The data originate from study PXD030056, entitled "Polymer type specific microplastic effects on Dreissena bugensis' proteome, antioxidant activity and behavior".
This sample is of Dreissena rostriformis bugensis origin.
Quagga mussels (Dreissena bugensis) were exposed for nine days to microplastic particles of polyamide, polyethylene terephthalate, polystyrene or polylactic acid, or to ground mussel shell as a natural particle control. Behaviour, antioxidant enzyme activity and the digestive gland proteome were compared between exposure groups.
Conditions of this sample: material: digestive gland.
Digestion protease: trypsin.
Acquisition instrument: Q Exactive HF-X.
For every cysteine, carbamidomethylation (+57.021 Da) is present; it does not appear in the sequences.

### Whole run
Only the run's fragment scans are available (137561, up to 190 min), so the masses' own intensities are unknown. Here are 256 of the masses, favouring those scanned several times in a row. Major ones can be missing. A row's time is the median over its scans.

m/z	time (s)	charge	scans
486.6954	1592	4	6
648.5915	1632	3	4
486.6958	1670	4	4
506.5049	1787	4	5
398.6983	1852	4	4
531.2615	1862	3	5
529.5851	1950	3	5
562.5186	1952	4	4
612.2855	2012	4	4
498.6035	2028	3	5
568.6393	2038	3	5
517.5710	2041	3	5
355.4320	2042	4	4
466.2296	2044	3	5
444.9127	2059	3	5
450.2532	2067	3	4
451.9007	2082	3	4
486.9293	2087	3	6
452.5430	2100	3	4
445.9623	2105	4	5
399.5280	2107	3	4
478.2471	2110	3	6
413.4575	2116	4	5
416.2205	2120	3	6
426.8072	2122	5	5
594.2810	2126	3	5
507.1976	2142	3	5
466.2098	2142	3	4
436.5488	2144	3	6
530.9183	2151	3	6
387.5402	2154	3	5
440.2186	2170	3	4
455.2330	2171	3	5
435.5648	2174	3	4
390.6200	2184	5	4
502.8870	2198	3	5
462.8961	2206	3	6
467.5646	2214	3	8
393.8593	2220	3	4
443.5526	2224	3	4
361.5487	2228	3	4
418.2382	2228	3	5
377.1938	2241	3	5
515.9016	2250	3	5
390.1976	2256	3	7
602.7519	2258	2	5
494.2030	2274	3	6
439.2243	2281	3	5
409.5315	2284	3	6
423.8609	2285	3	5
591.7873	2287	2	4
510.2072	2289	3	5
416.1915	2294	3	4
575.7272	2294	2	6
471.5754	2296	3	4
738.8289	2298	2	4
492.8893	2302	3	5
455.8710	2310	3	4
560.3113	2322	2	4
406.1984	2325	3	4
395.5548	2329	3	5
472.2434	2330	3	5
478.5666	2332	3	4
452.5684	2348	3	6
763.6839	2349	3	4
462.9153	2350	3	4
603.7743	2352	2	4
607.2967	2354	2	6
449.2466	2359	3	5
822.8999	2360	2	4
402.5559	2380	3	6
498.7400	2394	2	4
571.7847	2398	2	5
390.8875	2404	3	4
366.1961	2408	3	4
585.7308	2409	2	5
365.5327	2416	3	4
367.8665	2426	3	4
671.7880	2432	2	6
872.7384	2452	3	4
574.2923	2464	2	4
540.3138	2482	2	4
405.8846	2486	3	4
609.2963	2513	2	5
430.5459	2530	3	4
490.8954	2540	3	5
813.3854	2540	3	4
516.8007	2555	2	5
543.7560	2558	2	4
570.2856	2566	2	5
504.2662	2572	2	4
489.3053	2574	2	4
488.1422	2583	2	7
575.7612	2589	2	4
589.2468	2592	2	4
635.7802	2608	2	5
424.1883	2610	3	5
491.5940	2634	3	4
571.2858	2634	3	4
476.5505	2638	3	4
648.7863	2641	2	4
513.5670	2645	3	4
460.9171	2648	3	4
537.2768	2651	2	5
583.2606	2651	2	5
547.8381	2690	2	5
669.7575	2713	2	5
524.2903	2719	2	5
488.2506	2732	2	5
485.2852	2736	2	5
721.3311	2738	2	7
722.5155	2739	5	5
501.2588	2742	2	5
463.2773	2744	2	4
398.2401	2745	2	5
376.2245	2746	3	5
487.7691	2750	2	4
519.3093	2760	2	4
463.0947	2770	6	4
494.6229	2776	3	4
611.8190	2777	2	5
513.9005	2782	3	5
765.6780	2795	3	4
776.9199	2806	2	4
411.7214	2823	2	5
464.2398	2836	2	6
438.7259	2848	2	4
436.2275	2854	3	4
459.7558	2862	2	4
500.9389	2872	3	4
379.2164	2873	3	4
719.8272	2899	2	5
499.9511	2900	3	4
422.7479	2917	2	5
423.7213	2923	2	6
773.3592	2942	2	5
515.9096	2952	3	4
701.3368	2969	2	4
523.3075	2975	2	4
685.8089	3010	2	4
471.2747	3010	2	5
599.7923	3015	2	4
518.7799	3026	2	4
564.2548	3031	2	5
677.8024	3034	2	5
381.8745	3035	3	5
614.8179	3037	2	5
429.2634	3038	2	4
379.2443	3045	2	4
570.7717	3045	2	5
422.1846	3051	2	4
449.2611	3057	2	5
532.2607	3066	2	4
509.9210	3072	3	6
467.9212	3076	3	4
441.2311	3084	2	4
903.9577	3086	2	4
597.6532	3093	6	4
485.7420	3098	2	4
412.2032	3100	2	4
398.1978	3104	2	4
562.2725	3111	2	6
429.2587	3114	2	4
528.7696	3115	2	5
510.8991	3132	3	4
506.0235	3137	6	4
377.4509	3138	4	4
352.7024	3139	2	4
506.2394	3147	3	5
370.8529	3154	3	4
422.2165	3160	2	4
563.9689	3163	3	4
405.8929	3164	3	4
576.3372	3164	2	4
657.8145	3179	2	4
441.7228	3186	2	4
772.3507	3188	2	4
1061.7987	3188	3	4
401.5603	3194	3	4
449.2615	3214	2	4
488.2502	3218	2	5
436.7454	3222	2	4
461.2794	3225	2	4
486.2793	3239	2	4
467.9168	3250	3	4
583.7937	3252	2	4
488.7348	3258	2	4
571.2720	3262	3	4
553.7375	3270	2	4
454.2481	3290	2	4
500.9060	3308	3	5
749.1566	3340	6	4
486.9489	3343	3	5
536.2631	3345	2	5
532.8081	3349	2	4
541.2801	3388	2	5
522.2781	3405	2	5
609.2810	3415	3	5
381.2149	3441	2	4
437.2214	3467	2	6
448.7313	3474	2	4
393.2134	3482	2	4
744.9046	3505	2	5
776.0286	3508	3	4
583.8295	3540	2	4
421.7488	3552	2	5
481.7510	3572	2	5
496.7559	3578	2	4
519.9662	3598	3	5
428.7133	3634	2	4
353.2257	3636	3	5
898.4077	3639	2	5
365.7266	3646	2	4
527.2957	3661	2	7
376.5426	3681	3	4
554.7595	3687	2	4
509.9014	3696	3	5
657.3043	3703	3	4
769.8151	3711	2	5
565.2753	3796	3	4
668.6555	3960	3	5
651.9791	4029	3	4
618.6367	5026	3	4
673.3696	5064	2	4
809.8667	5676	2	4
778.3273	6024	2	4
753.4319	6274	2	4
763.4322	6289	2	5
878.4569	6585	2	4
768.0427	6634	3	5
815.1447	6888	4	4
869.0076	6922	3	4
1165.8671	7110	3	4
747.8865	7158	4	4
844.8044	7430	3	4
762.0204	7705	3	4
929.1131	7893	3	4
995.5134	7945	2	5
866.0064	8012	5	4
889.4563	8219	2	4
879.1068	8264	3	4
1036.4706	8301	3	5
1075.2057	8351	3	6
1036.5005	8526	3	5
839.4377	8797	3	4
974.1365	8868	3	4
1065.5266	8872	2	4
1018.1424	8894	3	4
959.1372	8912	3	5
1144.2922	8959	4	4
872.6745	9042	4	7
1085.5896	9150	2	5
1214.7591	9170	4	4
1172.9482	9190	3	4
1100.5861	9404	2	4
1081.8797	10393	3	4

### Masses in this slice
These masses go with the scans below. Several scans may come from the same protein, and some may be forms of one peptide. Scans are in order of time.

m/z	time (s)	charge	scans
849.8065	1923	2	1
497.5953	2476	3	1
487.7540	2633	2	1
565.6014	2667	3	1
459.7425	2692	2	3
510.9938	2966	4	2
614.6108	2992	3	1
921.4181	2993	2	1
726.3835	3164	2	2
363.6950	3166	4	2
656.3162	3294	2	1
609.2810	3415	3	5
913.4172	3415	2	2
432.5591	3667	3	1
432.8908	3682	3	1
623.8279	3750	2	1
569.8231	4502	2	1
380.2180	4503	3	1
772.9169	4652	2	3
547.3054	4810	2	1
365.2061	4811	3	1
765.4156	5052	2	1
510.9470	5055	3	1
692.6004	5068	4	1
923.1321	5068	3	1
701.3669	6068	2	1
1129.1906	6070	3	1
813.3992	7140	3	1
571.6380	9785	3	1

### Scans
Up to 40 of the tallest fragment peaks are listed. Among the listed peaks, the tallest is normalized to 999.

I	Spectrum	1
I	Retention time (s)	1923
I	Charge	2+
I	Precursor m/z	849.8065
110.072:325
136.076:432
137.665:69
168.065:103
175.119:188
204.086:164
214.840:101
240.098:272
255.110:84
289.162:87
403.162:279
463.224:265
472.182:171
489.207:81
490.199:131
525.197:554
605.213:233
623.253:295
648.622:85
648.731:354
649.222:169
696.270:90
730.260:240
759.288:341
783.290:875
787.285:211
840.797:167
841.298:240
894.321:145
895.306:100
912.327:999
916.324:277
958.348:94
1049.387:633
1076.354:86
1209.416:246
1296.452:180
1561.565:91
Proposed peptide: [-17.0265]-QQYSCHECCSSNR
Reliability: 99%
Protein: C1q domain-containing protein (DPMN_184876, A0A9D4I6S8, Dreissena polymorpha)
Fragment ions: imm. H (110.072), imm. Y (136.076), y1 (175.119), b2 (240.098), y2 (289.162), b3 (403.162), y4 (463.224), b4-H2O (472.182), b4 (490.199), y8++ (525.197), y9++ (605.213), y5 (623.253), y10++ (648.731), y11++ (730.260), a6 (759.288), y6 (783.290), b6 (787.285), prec-H2O++ (840.797), prec-NH3++ (841.298), y7-H2O (894.321), y7-NH3 (895.306), y7 (912.327), b7 (916.324), y8 (1049.387), b8 (1076.354), y9 (1209.416), y10 (1296.452)

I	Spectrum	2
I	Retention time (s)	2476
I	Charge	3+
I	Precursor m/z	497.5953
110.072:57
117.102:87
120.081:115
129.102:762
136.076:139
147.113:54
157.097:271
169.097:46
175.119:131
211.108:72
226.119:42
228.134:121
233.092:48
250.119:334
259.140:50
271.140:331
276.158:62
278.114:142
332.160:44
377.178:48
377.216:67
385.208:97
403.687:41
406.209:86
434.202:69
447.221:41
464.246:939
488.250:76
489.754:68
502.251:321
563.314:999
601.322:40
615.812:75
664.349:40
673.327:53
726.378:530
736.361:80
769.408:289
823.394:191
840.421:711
Proposed peptide: no reliable match

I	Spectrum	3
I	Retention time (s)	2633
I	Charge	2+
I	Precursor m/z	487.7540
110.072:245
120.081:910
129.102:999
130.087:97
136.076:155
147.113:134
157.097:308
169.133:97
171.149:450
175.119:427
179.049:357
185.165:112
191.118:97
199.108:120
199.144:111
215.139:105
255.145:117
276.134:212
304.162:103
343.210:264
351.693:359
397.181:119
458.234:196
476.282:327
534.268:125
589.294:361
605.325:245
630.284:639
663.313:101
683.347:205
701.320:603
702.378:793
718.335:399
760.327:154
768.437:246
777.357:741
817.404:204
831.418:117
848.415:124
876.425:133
Proposed peptide: GVDPETVTR with an M+1 precursor
Reliability: 99%
Protein: FAD dependent oxidoreductase domain-containing protein (DPMN_176356, A0A9D4E848, Dreissena polymorpha)
Fragment ions: a2 (129.102), b2 (157.097), y1 (175.119), y6++ (351.693), y4 (476.282), y5 (605.325), y6 (702.378), y7 (817.404)

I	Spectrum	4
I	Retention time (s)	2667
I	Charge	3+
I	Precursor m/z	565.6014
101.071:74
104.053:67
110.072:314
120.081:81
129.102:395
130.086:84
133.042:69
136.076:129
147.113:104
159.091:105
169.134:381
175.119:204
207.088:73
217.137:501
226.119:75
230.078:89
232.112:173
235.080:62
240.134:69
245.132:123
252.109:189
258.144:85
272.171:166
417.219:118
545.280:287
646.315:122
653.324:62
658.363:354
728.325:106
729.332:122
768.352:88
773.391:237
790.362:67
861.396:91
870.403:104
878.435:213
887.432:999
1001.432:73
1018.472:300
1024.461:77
Proposed peptide: INDAEKYAAEDEAQK
Reliability: 90%
Protein: Uncharacterized protein (DPMN_156142, A0A9D4FP92, Dreissena polymorpha)
Fragment ions: imm. Q (101.071), y1-H2O (129.102), y1-NH3 (130.086), imm. Y (136.076), y1 (147.113), y2-NH3 (258.144), b6-H2O (653.324), y7 (790.362), y8 (861.396), b8-H2O (887.432), y9 (1024.461)

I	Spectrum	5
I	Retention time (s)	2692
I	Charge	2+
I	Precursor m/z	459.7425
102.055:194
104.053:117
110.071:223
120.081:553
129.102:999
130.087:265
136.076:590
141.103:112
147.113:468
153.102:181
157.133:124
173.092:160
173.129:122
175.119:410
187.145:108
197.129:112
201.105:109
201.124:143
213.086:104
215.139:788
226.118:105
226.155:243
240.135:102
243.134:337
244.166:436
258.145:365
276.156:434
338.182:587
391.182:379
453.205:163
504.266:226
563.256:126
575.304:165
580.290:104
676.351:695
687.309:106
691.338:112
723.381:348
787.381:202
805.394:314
Proposed peptide: IETALDEK
Reliability: 99%
Protein: Uncharacterized protein (DPMN_156142, A0A9D4FP92, Dreissena polymorpha)
Fragment ions: imm. E (102.055), y1-H2O (129.102), y1-NH3 (130.087), y1 (147.113), int. TA (173.092), a2 (215.139), b2 (243.134), y2-H2O (258.145), y2 (276.156), y3 (391.182), y4 (504.266), y5 (575.304), y6 (676.351), y7-H2O (787.381), y7 (805.394)

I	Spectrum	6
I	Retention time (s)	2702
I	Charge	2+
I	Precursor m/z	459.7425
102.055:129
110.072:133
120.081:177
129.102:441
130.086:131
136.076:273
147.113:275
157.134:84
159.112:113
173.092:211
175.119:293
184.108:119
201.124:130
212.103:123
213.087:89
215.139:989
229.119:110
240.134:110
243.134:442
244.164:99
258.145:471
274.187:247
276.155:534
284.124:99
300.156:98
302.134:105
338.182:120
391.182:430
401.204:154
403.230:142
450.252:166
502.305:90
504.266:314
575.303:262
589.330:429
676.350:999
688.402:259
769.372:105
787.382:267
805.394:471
Same precursor as scan 5 and at about the same time. Shared peaks include scan 5's b2, y1, y2, y3, y4, y5, y6 and y7.
Proposed peptide: IETALDEK
Reliability: 99%
Protein: Uncharacterized protein (DPMN_156142, A0A9D4FP92, Dreissena polymorpha)
Fragment ions: imm. E (102.055), y1-H2O (129.102), y1-NH3 (130.086), y1 (147.113), int. TA (173.092), int. LD-CO (201.124), a2 (215.139), int. LD (229.119), b2 (243.134), y2-H2O (258.145), y2 (276.155), int. ETA-H2O (284.124), int. ALD (300.156), int. ETA (302.134), y3 (391.182), int. TALD (401.204), y4 (504.266), y5 (575.303), y6 (676.350), y7-H2O (787.382), y7 (805.394)

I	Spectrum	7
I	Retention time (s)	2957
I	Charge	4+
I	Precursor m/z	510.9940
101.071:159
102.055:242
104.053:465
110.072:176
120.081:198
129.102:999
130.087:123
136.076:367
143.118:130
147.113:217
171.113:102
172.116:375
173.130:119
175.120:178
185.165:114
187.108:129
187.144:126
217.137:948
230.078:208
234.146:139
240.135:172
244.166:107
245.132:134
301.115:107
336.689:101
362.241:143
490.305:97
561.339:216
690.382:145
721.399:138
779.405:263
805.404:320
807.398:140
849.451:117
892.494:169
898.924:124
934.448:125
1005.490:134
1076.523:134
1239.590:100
Proposed peptide: MINDAEKYAAEDEAQKSK
Reliability: 99%
Protein: Uncharacterized protein (DPMN_156142, A0A9D4FP92, Dreissena polymorpha)
Fragment ions: imm. Q (101.071), imm. E (102.055), imm. M (104.053), y1-H2O (129.102), y1-NH3 (130.087), imm. Y (136.076), y1 (147.113), a2 (217.137), int. ND (230.078), y2 (234.146), b2 (245.132), int. NDA (301.115), y6-H2O++ (336.689), y3 (362.241), y4 (490.305), y5 (561.339), y6 (690.382), y7 (805.404), y16++ (898.924), y8 (934.448), y9 (1005.490), y10 (1076.523), y11 (1239.590)

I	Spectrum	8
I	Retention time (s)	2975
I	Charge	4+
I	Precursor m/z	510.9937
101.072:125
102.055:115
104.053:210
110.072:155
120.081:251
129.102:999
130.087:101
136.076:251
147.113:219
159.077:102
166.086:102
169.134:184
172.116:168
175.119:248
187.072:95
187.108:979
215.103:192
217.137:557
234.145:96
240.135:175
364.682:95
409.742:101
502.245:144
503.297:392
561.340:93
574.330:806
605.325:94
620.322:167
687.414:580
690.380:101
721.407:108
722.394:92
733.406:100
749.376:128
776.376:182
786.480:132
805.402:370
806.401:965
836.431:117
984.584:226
Same precursor as scan 7 and at about the same time. Recurring here: scan 7's y1, y2, y5, y6 and y7.
Proposed peptide: MINDAEKYAAEDEAQKSK
Reliability: 90%
Protein: Uncharacterized protein (DPMN_156142, A0A9D4FP92, Dreissena polymorpha)
Fragment ions: imm. Q (101.072), imm. E (102.055), imm. M (104.053), y1-H2O (129.102), y1-NH3 (130.087), imm. Y (136.076), y1 (147.113), a2 (217.137), y2 (234.145), y5 (561.340), y6 (690.380), y7 (805.402)

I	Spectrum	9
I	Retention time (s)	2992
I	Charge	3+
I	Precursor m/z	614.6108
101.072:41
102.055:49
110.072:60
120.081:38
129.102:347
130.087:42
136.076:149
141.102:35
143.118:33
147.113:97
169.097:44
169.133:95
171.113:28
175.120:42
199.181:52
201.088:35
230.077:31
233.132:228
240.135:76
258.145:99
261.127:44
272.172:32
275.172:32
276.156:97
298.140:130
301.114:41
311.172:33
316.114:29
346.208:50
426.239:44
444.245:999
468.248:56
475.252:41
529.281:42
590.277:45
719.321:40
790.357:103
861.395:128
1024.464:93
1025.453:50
Against scan 4, the neutral mass is about 147.03 Da heavier. Recurring here: that scan's y1, y7, y8 and y9.
Proposed peptide: M[+15.9949]INDAEKYAAEDEAQK
Reliability: 99%
Protein: Uncharacterized protein (DPMN_156142, A0A9D4FP92, Dreissena polymorpha)
Fragment ions: imm. Q (101.072), imm. E (102.055), y1-H2O (129.102), y1-NH3 (130.087), imm. Y (136.076), y1 (147.113), a2 (233.132), y2-NH3 (258.145), b2 (261.127), y2 (275.172), int. NDA (301.114), b3-CH4SO (311.172), int. DAE (316.114), y3 (346.208), y4 (475.252), y5 (590.277), y6 (719.321), y7 (790.357), y8 (861.395), y9 (1024.464)

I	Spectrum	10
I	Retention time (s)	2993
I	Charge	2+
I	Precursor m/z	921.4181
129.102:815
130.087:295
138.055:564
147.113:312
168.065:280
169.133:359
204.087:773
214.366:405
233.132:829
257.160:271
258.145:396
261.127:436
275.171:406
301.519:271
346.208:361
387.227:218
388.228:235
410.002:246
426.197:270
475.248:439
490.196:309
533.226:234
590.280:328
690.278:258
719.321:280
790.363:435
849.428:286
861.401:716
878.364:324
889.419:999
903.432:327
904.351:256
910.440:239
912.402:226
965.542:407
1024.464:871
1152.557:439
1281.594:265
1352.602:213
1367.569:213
The same neutral mass as scan 9, in a different charge state and at about the same time. Recurring here: that scan's y2, y3, y4, y5, y6, y7, y8 and y9.
Proposed peptide: M[+15.9949]INDAEKYAAEDEAQK
Reliability: 99%
Protein: Uncharacterized protein (DPMN_156142, A0A9D4FP92, Dreissena polymorpha)
Fragment ions: y1-H2O (129.102), y1-NH3 (130.087), y1 (147.113), a2 (233.132), y2-H2O (257.160), y2-NH3 (258.145), b2 (261.127), y2 (275.171), y3 (346.208), b4-CH4SO (426.197), y4 (475.248), b4 (490.196), y5 (590.280), b6 (690.278), y6 (719.321), y7 (790.363), y8 (861.401), prec-CH4SO++ (889.419), prec-H2O++ (912.402), y9 (1024.464), y10 (1152.557), y11 (1281.594), b12 (1367.569)

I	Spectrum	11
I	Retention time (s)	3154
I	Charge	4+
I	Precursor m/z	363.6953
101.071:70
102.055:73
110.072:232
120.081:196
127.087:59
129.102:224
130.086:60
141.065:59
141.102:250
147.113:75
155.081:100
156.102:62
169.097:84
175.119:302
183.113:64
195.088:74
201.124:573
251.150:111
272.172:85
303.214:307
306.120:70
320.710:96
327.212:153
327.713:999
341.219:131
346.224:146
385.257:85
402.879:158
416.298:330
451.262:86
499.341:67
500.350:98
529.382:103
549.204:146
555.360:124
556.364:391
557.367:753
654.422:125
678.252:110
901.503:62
Proposed peptide: DLQGHGADELIKR
Reliability: 90%
Protein: Arp2/3 complex 34 kDa subunit (DPMN_062582, A0A9D4C9Z3, Dreissena polymorpha)
Fragment ions: imm. Q (101.071), imm. E (102.055), imm. H (110.072), y1 (175.119), a2 (201.124), y2 (303.214), y5-H2O++ (320.710), y3 (416.298), y8++ (451.262), y4 (529.382), y8 (901.503)

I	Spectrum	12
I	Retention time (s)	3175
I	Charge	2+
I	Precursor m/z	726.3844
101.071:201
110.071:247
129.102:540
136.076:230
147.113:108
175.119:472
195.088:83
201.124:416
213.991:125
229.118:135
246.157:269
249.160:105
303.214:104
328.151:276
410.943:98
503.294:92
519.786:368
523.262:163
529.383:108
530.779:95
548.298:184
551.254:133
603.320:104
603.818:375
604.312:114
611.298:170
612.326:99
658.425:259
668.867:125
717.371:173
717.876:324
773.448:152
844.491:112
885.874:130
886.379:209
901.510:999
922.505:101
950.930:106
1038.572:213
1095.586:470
The same neutral mass as scan 11, in a different charge state and at about the same time. Recurring here: that scan's y1, y2, y4 and y8.
Proposed peptide: DLQGHGADELIKR
Reliability: 99%
Protein: Arp2/3 complex 34 kDa subunit (DPMN_062582, A0A9D4C9Z3, Dreissena polymorpha)
Fragment ions: imm. Q (101.071), imm. H (110.071), y1 (175.119), int. GH (195.088), a2 (201.124), b2 (229.118), y2 (303.214), y9++ (519.786), a5 (523.262), y4 (529.383), y10++ (548.298), b5 (551.254), y11-H2O++ (603.320), y11-NH3++ (603.818), y11++ (612.326), y5 (658.425), y12++ (668.867), prec-H2O++ (717.371), prec-NH3++ (717.876), y6 (773.448), y7 (844.491), y8 (901.510), y9 (1038.572), y10 (1095.586)

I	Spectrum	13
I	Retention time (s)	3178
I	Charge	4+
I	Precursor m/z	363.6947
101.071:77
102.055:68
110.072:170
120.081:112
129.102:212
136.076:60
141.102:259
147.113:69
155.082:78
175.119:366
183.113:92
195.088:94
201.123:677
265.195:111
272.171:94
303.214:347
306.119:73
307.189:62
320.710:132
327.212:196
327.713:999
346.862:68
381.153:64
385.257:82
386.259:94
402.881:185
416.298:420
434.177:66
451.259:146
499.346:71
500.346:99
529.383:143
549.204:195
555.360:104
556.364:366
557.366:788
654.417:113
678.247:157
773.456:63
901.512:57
Same precursor as scan 11 and at about the same time. Recurring here: that scan's y1, y2, y3, y4, y8 and y8++.
Proposed peptide: DLQGHGADELIKR
Reliability: 99%
Protein: Arp2/3 complex 34 kDa subunit (DPMN_062582, A0A9D4C9Z3, Dreissena polymorpha)
Fragment ions: imm. Q (101.071), imm. E (102.055), imm. H (110.072), y1 (175.119), a2 (201.123), y4++ (265.195), y2 (303.214), y5-H2O++ (320.710), y9+++ (346.862), int. HGAD (381.153), y3 (416.298), y8++ (451.259), y4 (529.383), y6 (773.456), y8 (901.512)

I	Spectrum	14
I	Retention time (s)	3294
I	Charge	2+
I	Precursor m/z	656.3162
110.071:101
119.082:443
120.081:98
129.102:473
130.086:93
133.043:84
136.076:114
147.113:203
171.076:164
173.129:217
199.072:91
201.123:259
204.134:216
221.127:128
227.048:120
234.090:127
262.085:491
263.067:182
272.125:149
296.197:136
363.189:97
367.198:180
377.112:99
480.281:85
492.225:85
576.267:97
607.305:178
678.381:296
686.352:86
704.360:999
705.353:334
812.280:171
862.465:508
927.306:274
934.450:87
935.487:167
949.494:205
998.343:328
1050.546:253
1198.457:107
Proposed peptide: TCTSPSPTLYGK
Reliability: 99%
Protein: C1q domain-containing protein (DPMN_184876, A0A9D4I6S8, Dreissena polymorpha)
Fragment ions: y1-H2O (129.102), y1-NH3 (130.086), imm. C(cam) (133.043), imm. Y (136.076), y1 (147.113), y2 (204.134), a2 (234.090), b2 (262.085), int. SPS (272.125), y3 (367.198), y4 (480.281), y6 (678.381), y8 (862.465), y9 (949.494), y10 (1050.546)
Probable co-eluting peptide: M[+15.9949]DNTEPPFSEK (2+, m/z 655.78): b2 (263.067), y3 (363.189), b3 (377.112), y5 (607.305), y6 (704.360), y8 (934.450)

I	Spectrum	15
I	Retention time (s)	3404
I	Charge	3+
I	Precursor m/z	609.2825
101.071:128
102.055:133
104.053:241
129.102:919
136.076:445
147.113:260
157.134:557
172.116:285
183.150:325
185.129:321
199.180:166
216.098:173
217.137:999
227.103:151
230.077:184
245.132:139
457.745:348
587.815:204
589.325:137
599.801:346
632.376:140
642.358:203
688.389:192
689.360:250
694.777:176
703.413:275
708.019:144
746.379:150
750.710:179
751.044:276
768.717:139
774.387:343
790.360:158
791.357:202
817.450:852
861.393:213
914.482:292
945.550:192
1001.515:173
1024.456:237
Relative to scan 9, the neutral mass is about 15.98 Da lighter. Recurring here: that scan's y1, y7, y8 and y9.
Proposed peptide: MINDAEKYAAEDEAQK
Reliability: 90%
Protein: Uncharacterized protein (DPMN_156142, A0A9D4FP92, Dreissena polymorpha)
Fragment ions: imm. Q (101.071), imm. E (102.055), imm. M (104.053), y1-H2O (129.102), imm. Y (136.076), y1 (147.113), a2 (217.137), b2 (245.132), y7 (790.360), y14++ (791.357), y8 (861.393), y9 (1024.456)

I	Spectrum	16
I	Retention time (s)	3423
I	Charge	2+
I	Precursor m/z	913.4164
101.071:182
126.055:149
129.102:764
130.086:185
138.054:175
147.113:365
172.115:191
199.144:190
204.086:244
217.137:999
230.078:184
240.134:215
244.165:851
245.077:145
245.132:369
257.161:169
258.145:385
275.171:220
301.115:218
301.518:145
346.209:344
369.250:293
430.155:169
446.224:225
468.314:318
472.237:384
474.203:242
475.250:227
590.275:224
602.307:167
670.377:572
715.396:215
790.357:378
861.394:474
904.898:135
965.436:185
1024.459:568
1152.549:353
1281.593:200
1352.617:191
The same neutral mass as scan 15, in a different charge state and at about the same time. The peaks in common include that scan's b2, y1, y7, y8 and y9.
Proposed peptide: MINDAEKYAAEDEAQK
Reliability: 99%
Protein: Uncharacterized protein (DPMN_156142, A0A9D4FP92, Dreissena polymorpha)
Fragment ions: imm. Q (101.071), y1-H2O (129.102), y1-NH3 (130.086), y1 (147.113), a2 (217.137), int. ND (230.078), int. ED (245.077), b2 (245.132), y2-H2O (257.161), y2-NH3 (258.145), y2 (275.171), int. NDA (301.115), y3 (346.209), int. NDAE (430.155), b4 (474.203), y4 (475.250), y5 (590.275), y7 (790.357), y8 (861.394), prec-NH3++ (904.898), b8 (965.436), y9 (1024.459), y10 (1152.549), y11 (1281.593), y12 (1352.617)

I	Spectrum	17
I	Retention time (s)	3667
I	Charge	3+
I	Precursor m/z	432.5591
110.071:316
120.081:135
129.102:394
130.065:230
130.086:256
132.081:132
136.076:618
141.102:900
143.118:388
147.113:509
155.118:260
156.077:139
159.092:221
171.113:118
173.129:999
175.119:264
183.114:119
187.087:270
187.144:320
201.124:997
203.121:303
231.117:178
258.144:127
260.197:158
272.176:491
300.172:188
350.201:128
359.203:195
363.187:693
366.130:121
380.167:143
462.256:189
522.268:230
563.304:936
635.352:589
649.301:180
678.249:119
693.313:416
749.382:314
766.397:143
Proposed peptide: DLQGHGADELIK
Reliability: 75%
Protein: Arp2/3 complex 34 kDa subunit (DPMN_062582, A0A9D4C9Z3, Dreissena polymorpha), if the peptide is right
Fragment ions: imm. H (110.071), y1-H2O (129.102), y1-NH3 (130.086), y1 (147.113), y3++ (187.144), a2 (201.124), y2 (260.197), y5-H2O++ (300.172), int. QGHG (380.167)
Probable co-eluting peptide: VMLYPSR (2+, m/z 433.23): y1 (175.119), b2 (231.117), y3 (359.203), y4 (522.268), y5 (635.352), y6 (766.397)

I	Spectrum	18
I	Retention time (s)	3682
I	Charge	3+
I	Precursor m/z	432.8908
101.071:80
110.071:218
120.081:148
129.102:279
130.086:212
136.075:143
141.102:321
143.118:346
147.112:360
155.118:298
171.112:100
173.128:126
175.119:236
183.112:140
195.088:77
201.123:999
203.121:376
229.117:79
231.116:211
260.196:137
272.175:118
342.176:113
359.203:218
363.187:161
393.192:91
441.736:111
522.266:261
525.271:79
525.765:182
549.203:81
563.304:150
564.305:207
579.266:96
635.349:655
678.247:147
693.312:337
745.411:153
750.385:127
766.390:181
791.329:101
Proposed peptide: DLQGHGADELIK with an M+1 precursor
Reliability: 90%
Protein: Arp2/3 complex 34 kDa subunit (DPMN_062582, A0A9D4C9Z3, Dreissena polymorpha)
Fragment ions: imm. Q (101.071), imm. H (110.071), y1-H2O (129.102), y1-NH3 (130.086), y1 (147.112), a2 (201.123), b2 (229.117), y2 (260.196), y8++ (441.736), y10-H2O++ (525.271), y10-NH3++ (525.765), y7 (745.411)

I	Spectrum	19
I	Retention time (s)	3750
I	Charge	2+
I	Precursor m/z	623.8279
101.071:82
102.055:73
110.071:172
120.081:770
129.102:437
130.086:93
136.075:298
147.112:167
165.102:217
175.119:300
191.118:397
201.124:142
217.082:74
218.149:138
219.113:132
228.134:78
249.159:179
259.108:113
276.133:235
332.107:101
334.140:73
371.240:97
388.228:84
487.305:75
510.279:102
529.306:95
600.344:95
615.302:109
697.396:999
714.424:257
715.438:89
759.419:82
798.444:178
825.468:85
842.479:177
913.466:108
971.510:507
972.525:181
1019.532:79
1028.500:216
Proposed peptide: FQEQGGLVVNR
Reliability: 99%
Protein: FAD dependent oxidoreductase domain-containing protein (DPMN_176356, A0A9D4E848, Dreissena polymorpha)
Fragment ions: imm. Q (101.071), imm. E (102.055), imm. F (120.081), y1 (175.119), int. GGL (228.134), b2-NH3 (259.108), b2 (276.133), y3 (388.228), y7-NH3 (697.396), y7 (714.424), y8 (842.479), y9 (971.510)

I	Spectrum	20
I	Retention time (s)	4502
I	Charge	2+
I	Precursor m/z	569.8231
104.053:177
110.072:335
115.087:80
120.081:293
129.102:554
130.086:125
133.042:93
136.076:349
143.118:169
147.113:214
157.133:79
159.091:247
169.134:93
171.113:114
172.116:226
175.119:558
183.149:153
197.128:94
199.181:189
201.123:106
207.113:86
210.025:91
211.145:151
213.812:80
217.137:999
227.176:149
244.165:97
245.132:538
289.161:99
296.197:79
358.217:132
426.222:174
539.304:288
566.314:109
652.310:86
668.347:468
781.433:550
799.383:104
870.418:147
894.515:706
Proposed peptide: MILLEIHNR
Reliability: 99%
Protein: Arp2/3 complex 34 kDa subunit (DPMN_062582, A0A9D4C9Z3, Dreissena polymorpha)
Fragment ions: imm. M (104.053), imm. H (110.072), y1 (175.119), int. IL-CO (199.181), a2 (217.137), int. IL (227.176), b2 (245.132), y2 (289.161), b3 (358.217), y3 (426.222), y4 (539.304), y5 (668.347), y6 (781.433), y7 (894.515)

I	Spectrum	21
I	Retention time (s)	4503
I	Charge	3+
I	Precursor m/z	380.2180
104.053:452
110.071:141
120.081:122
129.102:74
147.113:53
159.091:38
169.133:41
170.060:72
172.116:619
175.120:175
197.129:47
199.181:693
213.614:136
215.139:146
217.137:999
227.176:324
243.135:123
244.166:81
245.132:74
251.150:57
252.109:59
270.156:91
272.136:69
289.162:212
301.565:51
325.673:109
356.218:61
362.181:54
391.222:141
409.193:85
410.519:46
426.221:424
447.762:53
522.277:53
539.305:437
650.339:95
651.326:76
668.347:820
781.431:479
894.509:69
The same neutral mass as scan 20, in a different charge state and at about the same time. Shared peaks include scan 20's b2, y1, y2, y3, y4, y5, y6 and y7.
Proposed peptide: MILLEIHNR
Reliability: 99%
Protein: Arp2/3 complex 34 kDa subunit (DPMN_062582, A0A9D4C9Z3, Dreissena polymorpha)
Fragment ions: imm. M (104.053), imm. H (110.071), y1 (175.120), int. IL-CO (199.181), y3++ (213.614), int. LE-CO (215.139), a2 (217.137), int. IL (227.176), int. LE (243.135), b2 (245.132), int. IH (251.150), int. HN (252.109), y4++ (270.156), y2-NH3 (272.136), y2 (289.162), y5-H2O++ (325.673), int. LLE (356.218), y6++ (391.222), y3-NH3 (409.193), y3 (426.221), y7++ (447.762), y4-NH3 (522.277), y4 (539.305), y5-H2O (650.339), y5-NH3 (651.326), y5 (668.347), y6 (781.431), y7 (894.509)

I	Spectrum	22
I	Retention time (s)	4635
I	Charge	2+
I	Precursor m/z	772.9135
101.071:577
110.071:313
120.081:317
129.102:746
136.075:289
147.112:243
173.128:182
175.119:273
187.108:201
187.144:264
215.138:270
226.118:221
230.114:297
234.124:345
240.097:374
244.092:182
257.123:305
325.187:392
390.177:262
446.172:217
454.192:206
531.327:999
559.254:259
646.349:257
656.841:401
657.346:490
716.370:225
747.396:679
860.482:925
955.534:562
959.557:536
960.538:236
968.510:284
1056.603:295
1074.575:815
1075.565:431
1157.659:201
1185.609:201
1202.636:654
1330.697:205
Proposed peptide: ITPPVYIDDGIDVK
Reliability: 35%
Runners-up: NFQQAPQVLFSHK with an M+1 precursor (prob. 20%)
Fragment ions (top candidate): y1-H2O (129.102), imm. Y (136.075), y1 (147.112), a2 (187.144), b2 (215.138), y12-H2O++ (656.841), y12-H2O++ M+1 (657.346), y13++ (716.370), y12 (1330.697)

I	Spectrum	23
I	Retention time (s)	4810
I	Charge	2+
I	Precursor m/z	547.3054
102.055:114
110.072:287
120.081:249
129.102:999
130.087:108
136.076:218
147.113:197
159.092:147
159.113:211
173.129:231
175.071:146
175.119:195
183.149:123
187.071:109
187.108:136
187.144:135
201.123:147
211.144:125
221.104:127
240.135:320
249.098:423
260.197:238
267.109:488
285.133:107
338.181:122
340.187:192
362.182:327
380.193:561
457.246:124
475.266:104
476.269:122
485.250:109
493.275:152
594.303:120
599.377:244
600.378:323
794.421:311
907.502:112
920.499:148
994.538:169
Proposed peptide: VSISLHFYK
Reliability: 99%
Protein: Arp2/3 complex 34 kDa subunit (DPMN_062582, A0A9D4C9Z3, Dreissena polymorpha)
Fragment ions: imm. H (110.072), imm. F (120.081), y1-H2O (129.102), y1-NH3 (130.087), imm. Y (136.076), y1 (147.113), a2 (159.113), b2 (187.108), int. SLH (338.181), y3 (457.246), int. SLHF (485.250), y4 (594.303), y6 (794.421), y7 (907.502), y8 (994.538)

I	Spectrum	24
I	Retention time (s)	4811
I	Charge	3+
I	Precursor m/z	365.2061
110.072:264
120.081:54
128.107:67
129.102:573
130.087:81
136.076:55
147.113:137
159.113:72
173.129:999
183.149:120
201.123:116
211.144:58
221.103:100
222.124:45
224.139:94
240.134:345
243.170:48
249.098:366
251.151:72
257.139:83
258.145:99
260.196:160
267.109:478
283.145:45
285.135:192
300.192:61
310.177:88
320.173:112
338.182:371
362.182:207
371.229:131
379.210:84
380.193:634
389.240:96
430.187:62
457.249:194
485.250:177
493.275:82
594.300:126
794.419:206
Same neutral mass as scan 23, at another charge and at about the same time. Shared peaks include that scan's y1, y3, y4 and y6.
Proposed peptide: VSISLHFYK
Reliability: 99%
Protein: Arp2/3 complex 34 kDa subunit (DPMN_062582, A0A9D4C9Z3, Dreissena polymorpha)
Fragment ions: imm. H (110.072), imm. F (120.081), y1-H2O (129.102), y1-NH3 (130.087), imm. Y (136.076), y1 (147.113), a2 (159.113), b3 (300.192), y2 (310.177), y3 (457.249), y4 (594.300), y6 (794.419)

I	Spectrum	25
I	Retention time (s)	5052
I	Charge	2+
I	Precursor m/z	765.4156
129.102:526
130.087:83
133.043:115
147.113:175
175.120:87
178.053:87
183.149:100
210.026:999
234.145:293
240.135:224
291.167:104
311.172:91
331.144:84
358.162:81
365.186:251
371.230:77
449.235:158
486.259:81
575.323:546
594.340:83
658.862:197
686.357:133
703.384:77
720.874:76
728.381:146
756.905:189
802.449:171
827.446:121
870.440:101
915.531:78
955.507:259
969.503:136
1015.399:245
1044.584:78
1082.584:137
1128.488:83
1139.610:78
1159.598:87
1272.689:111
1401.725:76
Proposed peptide: KELDEIVQPIMSK
Reliability: 99%
Protein: Uncharacterized protein (DPMN_156142, A0A9D4FP92, Dreissena polymorpha)
Fragment ions: y1-H2O (129.102), y1-NH3 (130.087), y1 (147.113), y2 (234.145), b2-H2O (240.135), int. ELD (358.162), y3 (365.186), b3 (371.230), b4 (486.259), y5 (575.323), y6-NH3 (686.357), y6 (703.384), b6 (728.381), prec-NH3++ (756.905), y7 (802.449), b7 (827.446), y8 (915.531), b8 (955.507), y9 (1044.584), y10 (1159.598), y11 (1272.689), y12 (1401.725)

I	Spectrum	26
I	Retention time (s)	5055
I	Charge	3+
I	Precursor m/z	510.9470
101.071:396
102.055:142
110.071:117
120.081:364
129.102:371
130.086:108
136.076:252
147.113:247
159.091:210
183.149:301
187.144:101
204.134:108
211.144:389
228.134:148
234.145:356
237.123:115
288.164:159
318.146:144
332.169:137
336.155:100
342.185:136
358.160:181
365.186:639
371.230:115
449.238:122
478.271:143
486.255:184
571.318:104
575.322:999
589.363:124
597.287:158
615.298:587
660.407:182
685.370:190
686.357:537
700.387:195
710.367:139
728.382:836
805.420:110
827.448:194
Proposed peptide: KELDEIVQPIMSK with an M+1 precursor
Reliability: 99%
Protein: Uncharacterized protein (DPMN_156142, A0A9D4FP92, Dreissena polymorpha)
Fragment ions: imm. Q (101.071), imm. E (102.055), y1-H2O (129.102), y1-NH3 (130.086), y1 (147.113), int. PI-CO (183.149), int. PI (211.144), int. VQ (228.134), y2 (234.145), y5++ (288.164), int. PIM (342.185), int. ELD (358.160), y3 (365.186), b3 (371.230), y4 (478.271), b4 (486.255), y5 (575.322), b5-H2O (597.287), b5 (615.298), y6-H2O (685.370), y6-NH3 (686.357), a6 (700.387), b6-H2O (710.367), b6 (728.382), b7 (827.448)

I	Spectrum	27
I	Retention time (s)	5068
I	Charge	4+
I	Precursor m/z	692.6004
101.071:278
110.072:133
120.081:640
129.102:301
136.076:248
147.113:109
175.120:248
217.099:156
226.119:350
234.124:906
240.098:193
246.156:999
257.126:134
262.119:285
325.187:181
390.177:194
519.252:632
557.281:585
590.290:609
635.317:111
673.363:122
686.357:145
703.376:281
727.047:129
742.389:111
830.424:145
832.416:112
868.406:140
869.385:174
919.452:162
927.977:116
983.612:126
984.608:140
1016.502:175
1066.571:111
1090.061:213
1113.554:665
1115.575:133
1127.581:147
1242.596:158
Proposed peptide: no peptide assigned

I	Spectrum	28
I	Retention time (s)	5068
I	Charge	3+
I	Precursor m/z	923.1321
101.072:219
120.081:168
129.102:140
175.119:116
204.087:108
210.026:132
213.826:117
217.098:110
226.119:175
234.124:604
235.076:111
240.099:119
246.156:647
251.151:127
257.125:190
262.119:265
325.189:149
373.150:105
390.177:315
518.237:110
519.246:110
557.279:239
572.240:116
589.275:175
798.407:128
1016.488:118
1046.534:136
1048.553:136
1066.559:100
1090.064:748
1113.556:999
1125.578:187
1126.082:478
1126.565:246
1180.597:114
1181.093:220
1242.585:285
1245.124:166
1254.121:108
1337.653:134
Proposed peptide: unknown

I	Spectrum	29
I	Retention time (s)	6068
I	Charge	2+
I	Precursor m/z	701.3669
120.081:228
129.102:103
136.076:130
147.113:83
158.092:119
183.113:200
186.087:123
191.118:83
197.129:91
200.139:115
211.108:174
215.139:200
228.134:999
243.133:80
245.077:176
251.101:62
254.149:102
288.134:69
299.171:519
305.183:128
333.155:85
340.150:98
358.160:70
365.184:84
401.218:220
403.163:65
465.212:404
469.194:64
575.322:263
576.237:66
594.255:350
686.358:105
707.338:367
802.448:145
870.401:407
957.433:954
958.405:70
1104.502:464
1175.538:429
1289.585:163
Compared with scan 25, the neutral mass is about 128.10 Da lighter. Recurring here: scan 25's y1, y3, y5 and y7. Moved by the same mass: scan 25's b3 to 243.133 (b2 here), b4 to 358.160 (b3 here).
Proposed peptide: ELDEIVQPIMSK
Reliability: 90%
Protein: Uncharacterized protein (DPMN_156142, A0A9D4FP92, Dreissena polymorpha)
Fragment ions: y1-H2O (129.102), y1 (147.113), a2 (215.139), b2 (243.133), b3-H2O (340.150), b3 (358.160), y3 (365.184), b4-H2O (469.194), y5 (575.322), y6-NH3 (686.358), y7 (802.448)
Probable co-eluting peptide: INAFSYLECSAK (2+, m/z 701.84): b2 (228.134), b3 (299.171), y3 (305.183), y4 (465.212), y5 (594.255), y6 (707.338), y7 (870.401), y8 (957.433), y9 (1104.502), y10 (1175.538), y11 (1289.585)

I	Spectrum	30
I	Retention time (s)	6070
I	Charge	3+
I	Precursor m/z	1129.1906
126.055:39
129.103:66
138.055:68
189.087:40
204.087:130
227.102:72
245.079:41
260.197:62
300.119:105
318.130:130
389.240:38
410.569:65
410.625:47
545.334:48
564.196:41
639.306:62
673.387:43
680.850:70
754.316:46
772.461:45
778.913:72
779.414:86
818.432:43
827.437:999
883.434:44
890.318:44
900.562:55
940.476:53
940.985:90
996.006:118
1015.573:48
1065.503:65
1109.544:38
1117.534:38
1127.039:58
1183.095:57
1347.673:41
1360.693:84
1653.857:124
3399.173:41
Proposed peptide: no confident match

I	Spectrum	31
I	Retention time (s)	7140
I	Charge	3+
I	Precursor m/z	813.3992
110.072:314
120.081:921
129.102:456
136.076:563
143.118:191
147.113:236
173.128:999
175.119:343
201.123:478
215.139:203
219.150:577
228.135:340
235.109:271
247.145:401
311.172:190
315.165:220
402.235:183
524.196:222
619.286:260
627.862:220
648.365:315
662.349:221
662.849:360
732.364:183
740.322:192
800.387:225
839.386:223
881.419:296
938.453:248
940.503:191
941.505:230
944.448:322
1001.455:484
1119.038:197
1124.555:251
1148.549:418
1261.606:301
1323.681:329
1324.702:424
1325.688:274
Proposed peptide: TVN[+0.9840]SLEEFVGVHSVVVNCSGFR with an M+1 precursor
Reliability: 85%
Protein: FAD dependent oxidoreductase domain-containing protein (DPMN_176356, A0A9D4E848, Dreissena polymorpha)
Fragment ions: imm. H (110.072), imm. F (120.081), a2 (173.128), y1 (175.119), b2 (201.123), y6 (740.322), y7 (839.386), y8 (938.453), y20++ (1119.038), y10 (1124.555), y11 (1261.606)

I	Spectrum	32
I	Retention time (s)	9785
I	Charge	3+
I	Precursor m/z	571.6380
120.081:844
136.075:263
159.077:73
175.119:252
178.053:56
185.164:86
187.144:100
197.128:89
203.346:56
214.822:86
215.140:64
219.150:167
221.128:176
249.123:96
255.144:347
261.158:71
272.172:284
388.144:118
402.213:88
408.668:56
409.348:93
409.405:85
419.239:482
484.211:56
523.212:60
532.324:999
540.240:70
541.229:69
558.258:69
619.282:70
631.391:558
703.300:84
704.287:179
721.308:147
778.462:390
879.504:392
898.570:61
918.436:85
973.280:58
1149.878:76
Proposed peptide: TGDNIGYITFVLFPR
Reliability: 99%
Protein: Arp2/3 complex 34 kDa subunit (DPMN_062582, A0A9D4C9Z3, Dreissena polymorpha)
Fragment ions: imm. F (120.081), imm. Y (136.075), b2 (159.077), y1 (175.119), int. IT-CO (187.144), int. IT-H2O (197.128), int. IT (215.140), int. TF-CO (221.128), int. TF (249.123), y2-NH3 (255.144), int. LF (261.158), y2 (272.172), b4 (388.144), y3-NH3 (402.213), y3 (419.239), b5-NH3 (484.211), y4 (532.324), b6-H2O (540.240), b6-NH3 (541.229), b6 (558.258), y5 (631.391), b7-H2O (703.300), b7-NH3 (704.287), b7 (721.308), y6 (778.462), y7 (879.504)

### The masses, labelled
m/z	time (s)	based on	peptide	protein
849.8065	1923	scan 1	[-17.0265]-QQYSCHECCSSNR	C1q domain-containing protein (A0A9D4I6S8)
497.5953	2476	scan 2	not assigned	-
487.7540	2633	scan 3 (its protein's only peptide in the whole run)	GVDPETVTR with an M+1 precursor	FAD dependent oxidoreductase domain-containing protein (A0A9D4E848) (rests on one peptide)
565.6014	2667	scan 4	INDAEKYAAEDEAQK	Uncharacterized protein (A0A9D4FP92)
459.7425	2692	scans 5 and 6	IETALDEK	Uncharacterized protein (A0A9D4FP92)
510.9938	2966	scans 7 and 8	MINDAEKYAAEDEAQKSK	Uncharacterized protein (A0A9D4FP92)
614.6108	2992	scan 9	M[+15.9949]INDAEKYAAEDEAQK	Uncharacterized protein (A0A9D4FP92)
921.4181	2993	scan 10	M[+15.9949]INDAEKYAAEDEAQK	Uncharacterized protein (A0A9D4FP92)
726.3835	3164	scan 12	DLQGHGADELIKR	Arp2/3 complex 34 kDa subunit (A0A9D4C9Z3)
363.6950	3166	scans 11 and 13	DLQGHGADELIKR	Arp2/3 complex 34 kDa subunit (A0A9D4C9Z3)
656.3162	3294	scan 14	TCTSPSPTLYGK	C1q domain-containing protein (A0A9D4I6S8)
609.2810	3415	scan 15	MINDAEKYAAEDEAQK	Uncharacterized protein (A0A9D4FP92)
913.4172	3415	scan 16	MINDAEKYAAEDEAQK	Uncharacterized protein (A0A9D4FP92)
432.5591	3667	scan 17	DLQGHGADELIK (uncertain)	Arp2/3 complex 34 kDa subunit (A0A9D4C9Z3), if the peptide is right
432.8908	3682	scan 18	DLQGHGADELIK with an M+1 precursor	Arp2/3 complex 34 kDa subunit (A0A9D4C9Z3)
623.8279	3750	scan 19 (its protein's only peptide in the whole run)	FQEQGGLVVNR	FAD dependent oxidoreductase domain-containing protein (A0A9D4E848) (rests on one peptide)
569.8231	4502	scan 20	MILLEIHNR	Arp2/3 complex 34 kDa subunit (A0A9D4C9Z3)
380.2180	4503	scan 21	MILLEIHNR	Arp2/3 complex 34 kDa subunit (A0A9D4C9Z3)
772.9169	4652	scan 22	ITPPVYIDDGIDVK (only a guess)	-
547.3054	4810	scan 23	VSISLHFYK	Arp2/3 complex 34 kDa subunit (A0A9D4C9Z3)
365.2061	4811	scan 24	VSISLHFYK	Arp2/3 complex 34 kDa subunit (A0A9D4C9Z3)
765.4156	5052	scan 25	KELDEIVQPIMSK	Uncharacterized protein (A0A9D4FP92)
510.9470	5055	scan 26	KELDEIVQPIMSK with an M+1 precursor	Uncharacterized protein (A0A9D4FP92)
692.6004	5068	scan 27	not assigned	-
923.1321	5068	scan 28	not assigned	-
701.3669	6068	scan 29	ELDEIVQPIMSK	Uncharacterized protein (A0A9D4FP92)
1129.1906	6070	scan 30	not assigned	-
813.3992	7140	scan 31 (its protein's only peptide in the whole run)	TVN[+0.9840]SLEEFVGVHSVVVNCSGFR with an M+1 precursor	FAD dependent oxidoreductase domain-containing protein (A0A9D4E848) (rests on one peptide)
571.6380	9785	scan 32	TGDNIGYITFVLFPR	Arp2/3 complex 34 kDa subunit (A0A9D4C9Z3)

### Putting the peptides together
- Scans 1 and 14: 2 peptides of C1q domain-containing protein (DPMN_184876, A0A9D4I6S8, Dreissena polymorpha). These scans cover residues 89-101 and 295-306 of its 434 residues.
- Scans 3, 19 and 31: 3 peptides of FAD dependent oxidoreductase domain-containing protein (DPMN_176356, A0A9D4E848, Dreissena polymorpha). These scans cover residues 70-78 and 165-197 of its 346 residues.
- Scans 4, 5, 6, 7, 8, 9, 10, 15, 16, 25, 26 and 29: 6 peptides of Uncharacterized protein (DPMN_156142, A0A9D4FP92, Dreissena polymorpha). These scans cover residues 601-618, 654-661 and 681-693 of its 716 residues.
- Scans 11, 12, 13, 18, 20, 21, 23, 24 and 32: 5 peptides of Arp2/3 complex 34 kDa subunit (DPMN_062582, A0A9D4C9Z3, Dreissena polymorpha). These scans cover residues 1-9, 57-78 and 225-239 of its 308 residues. Scan 17 may belong here too.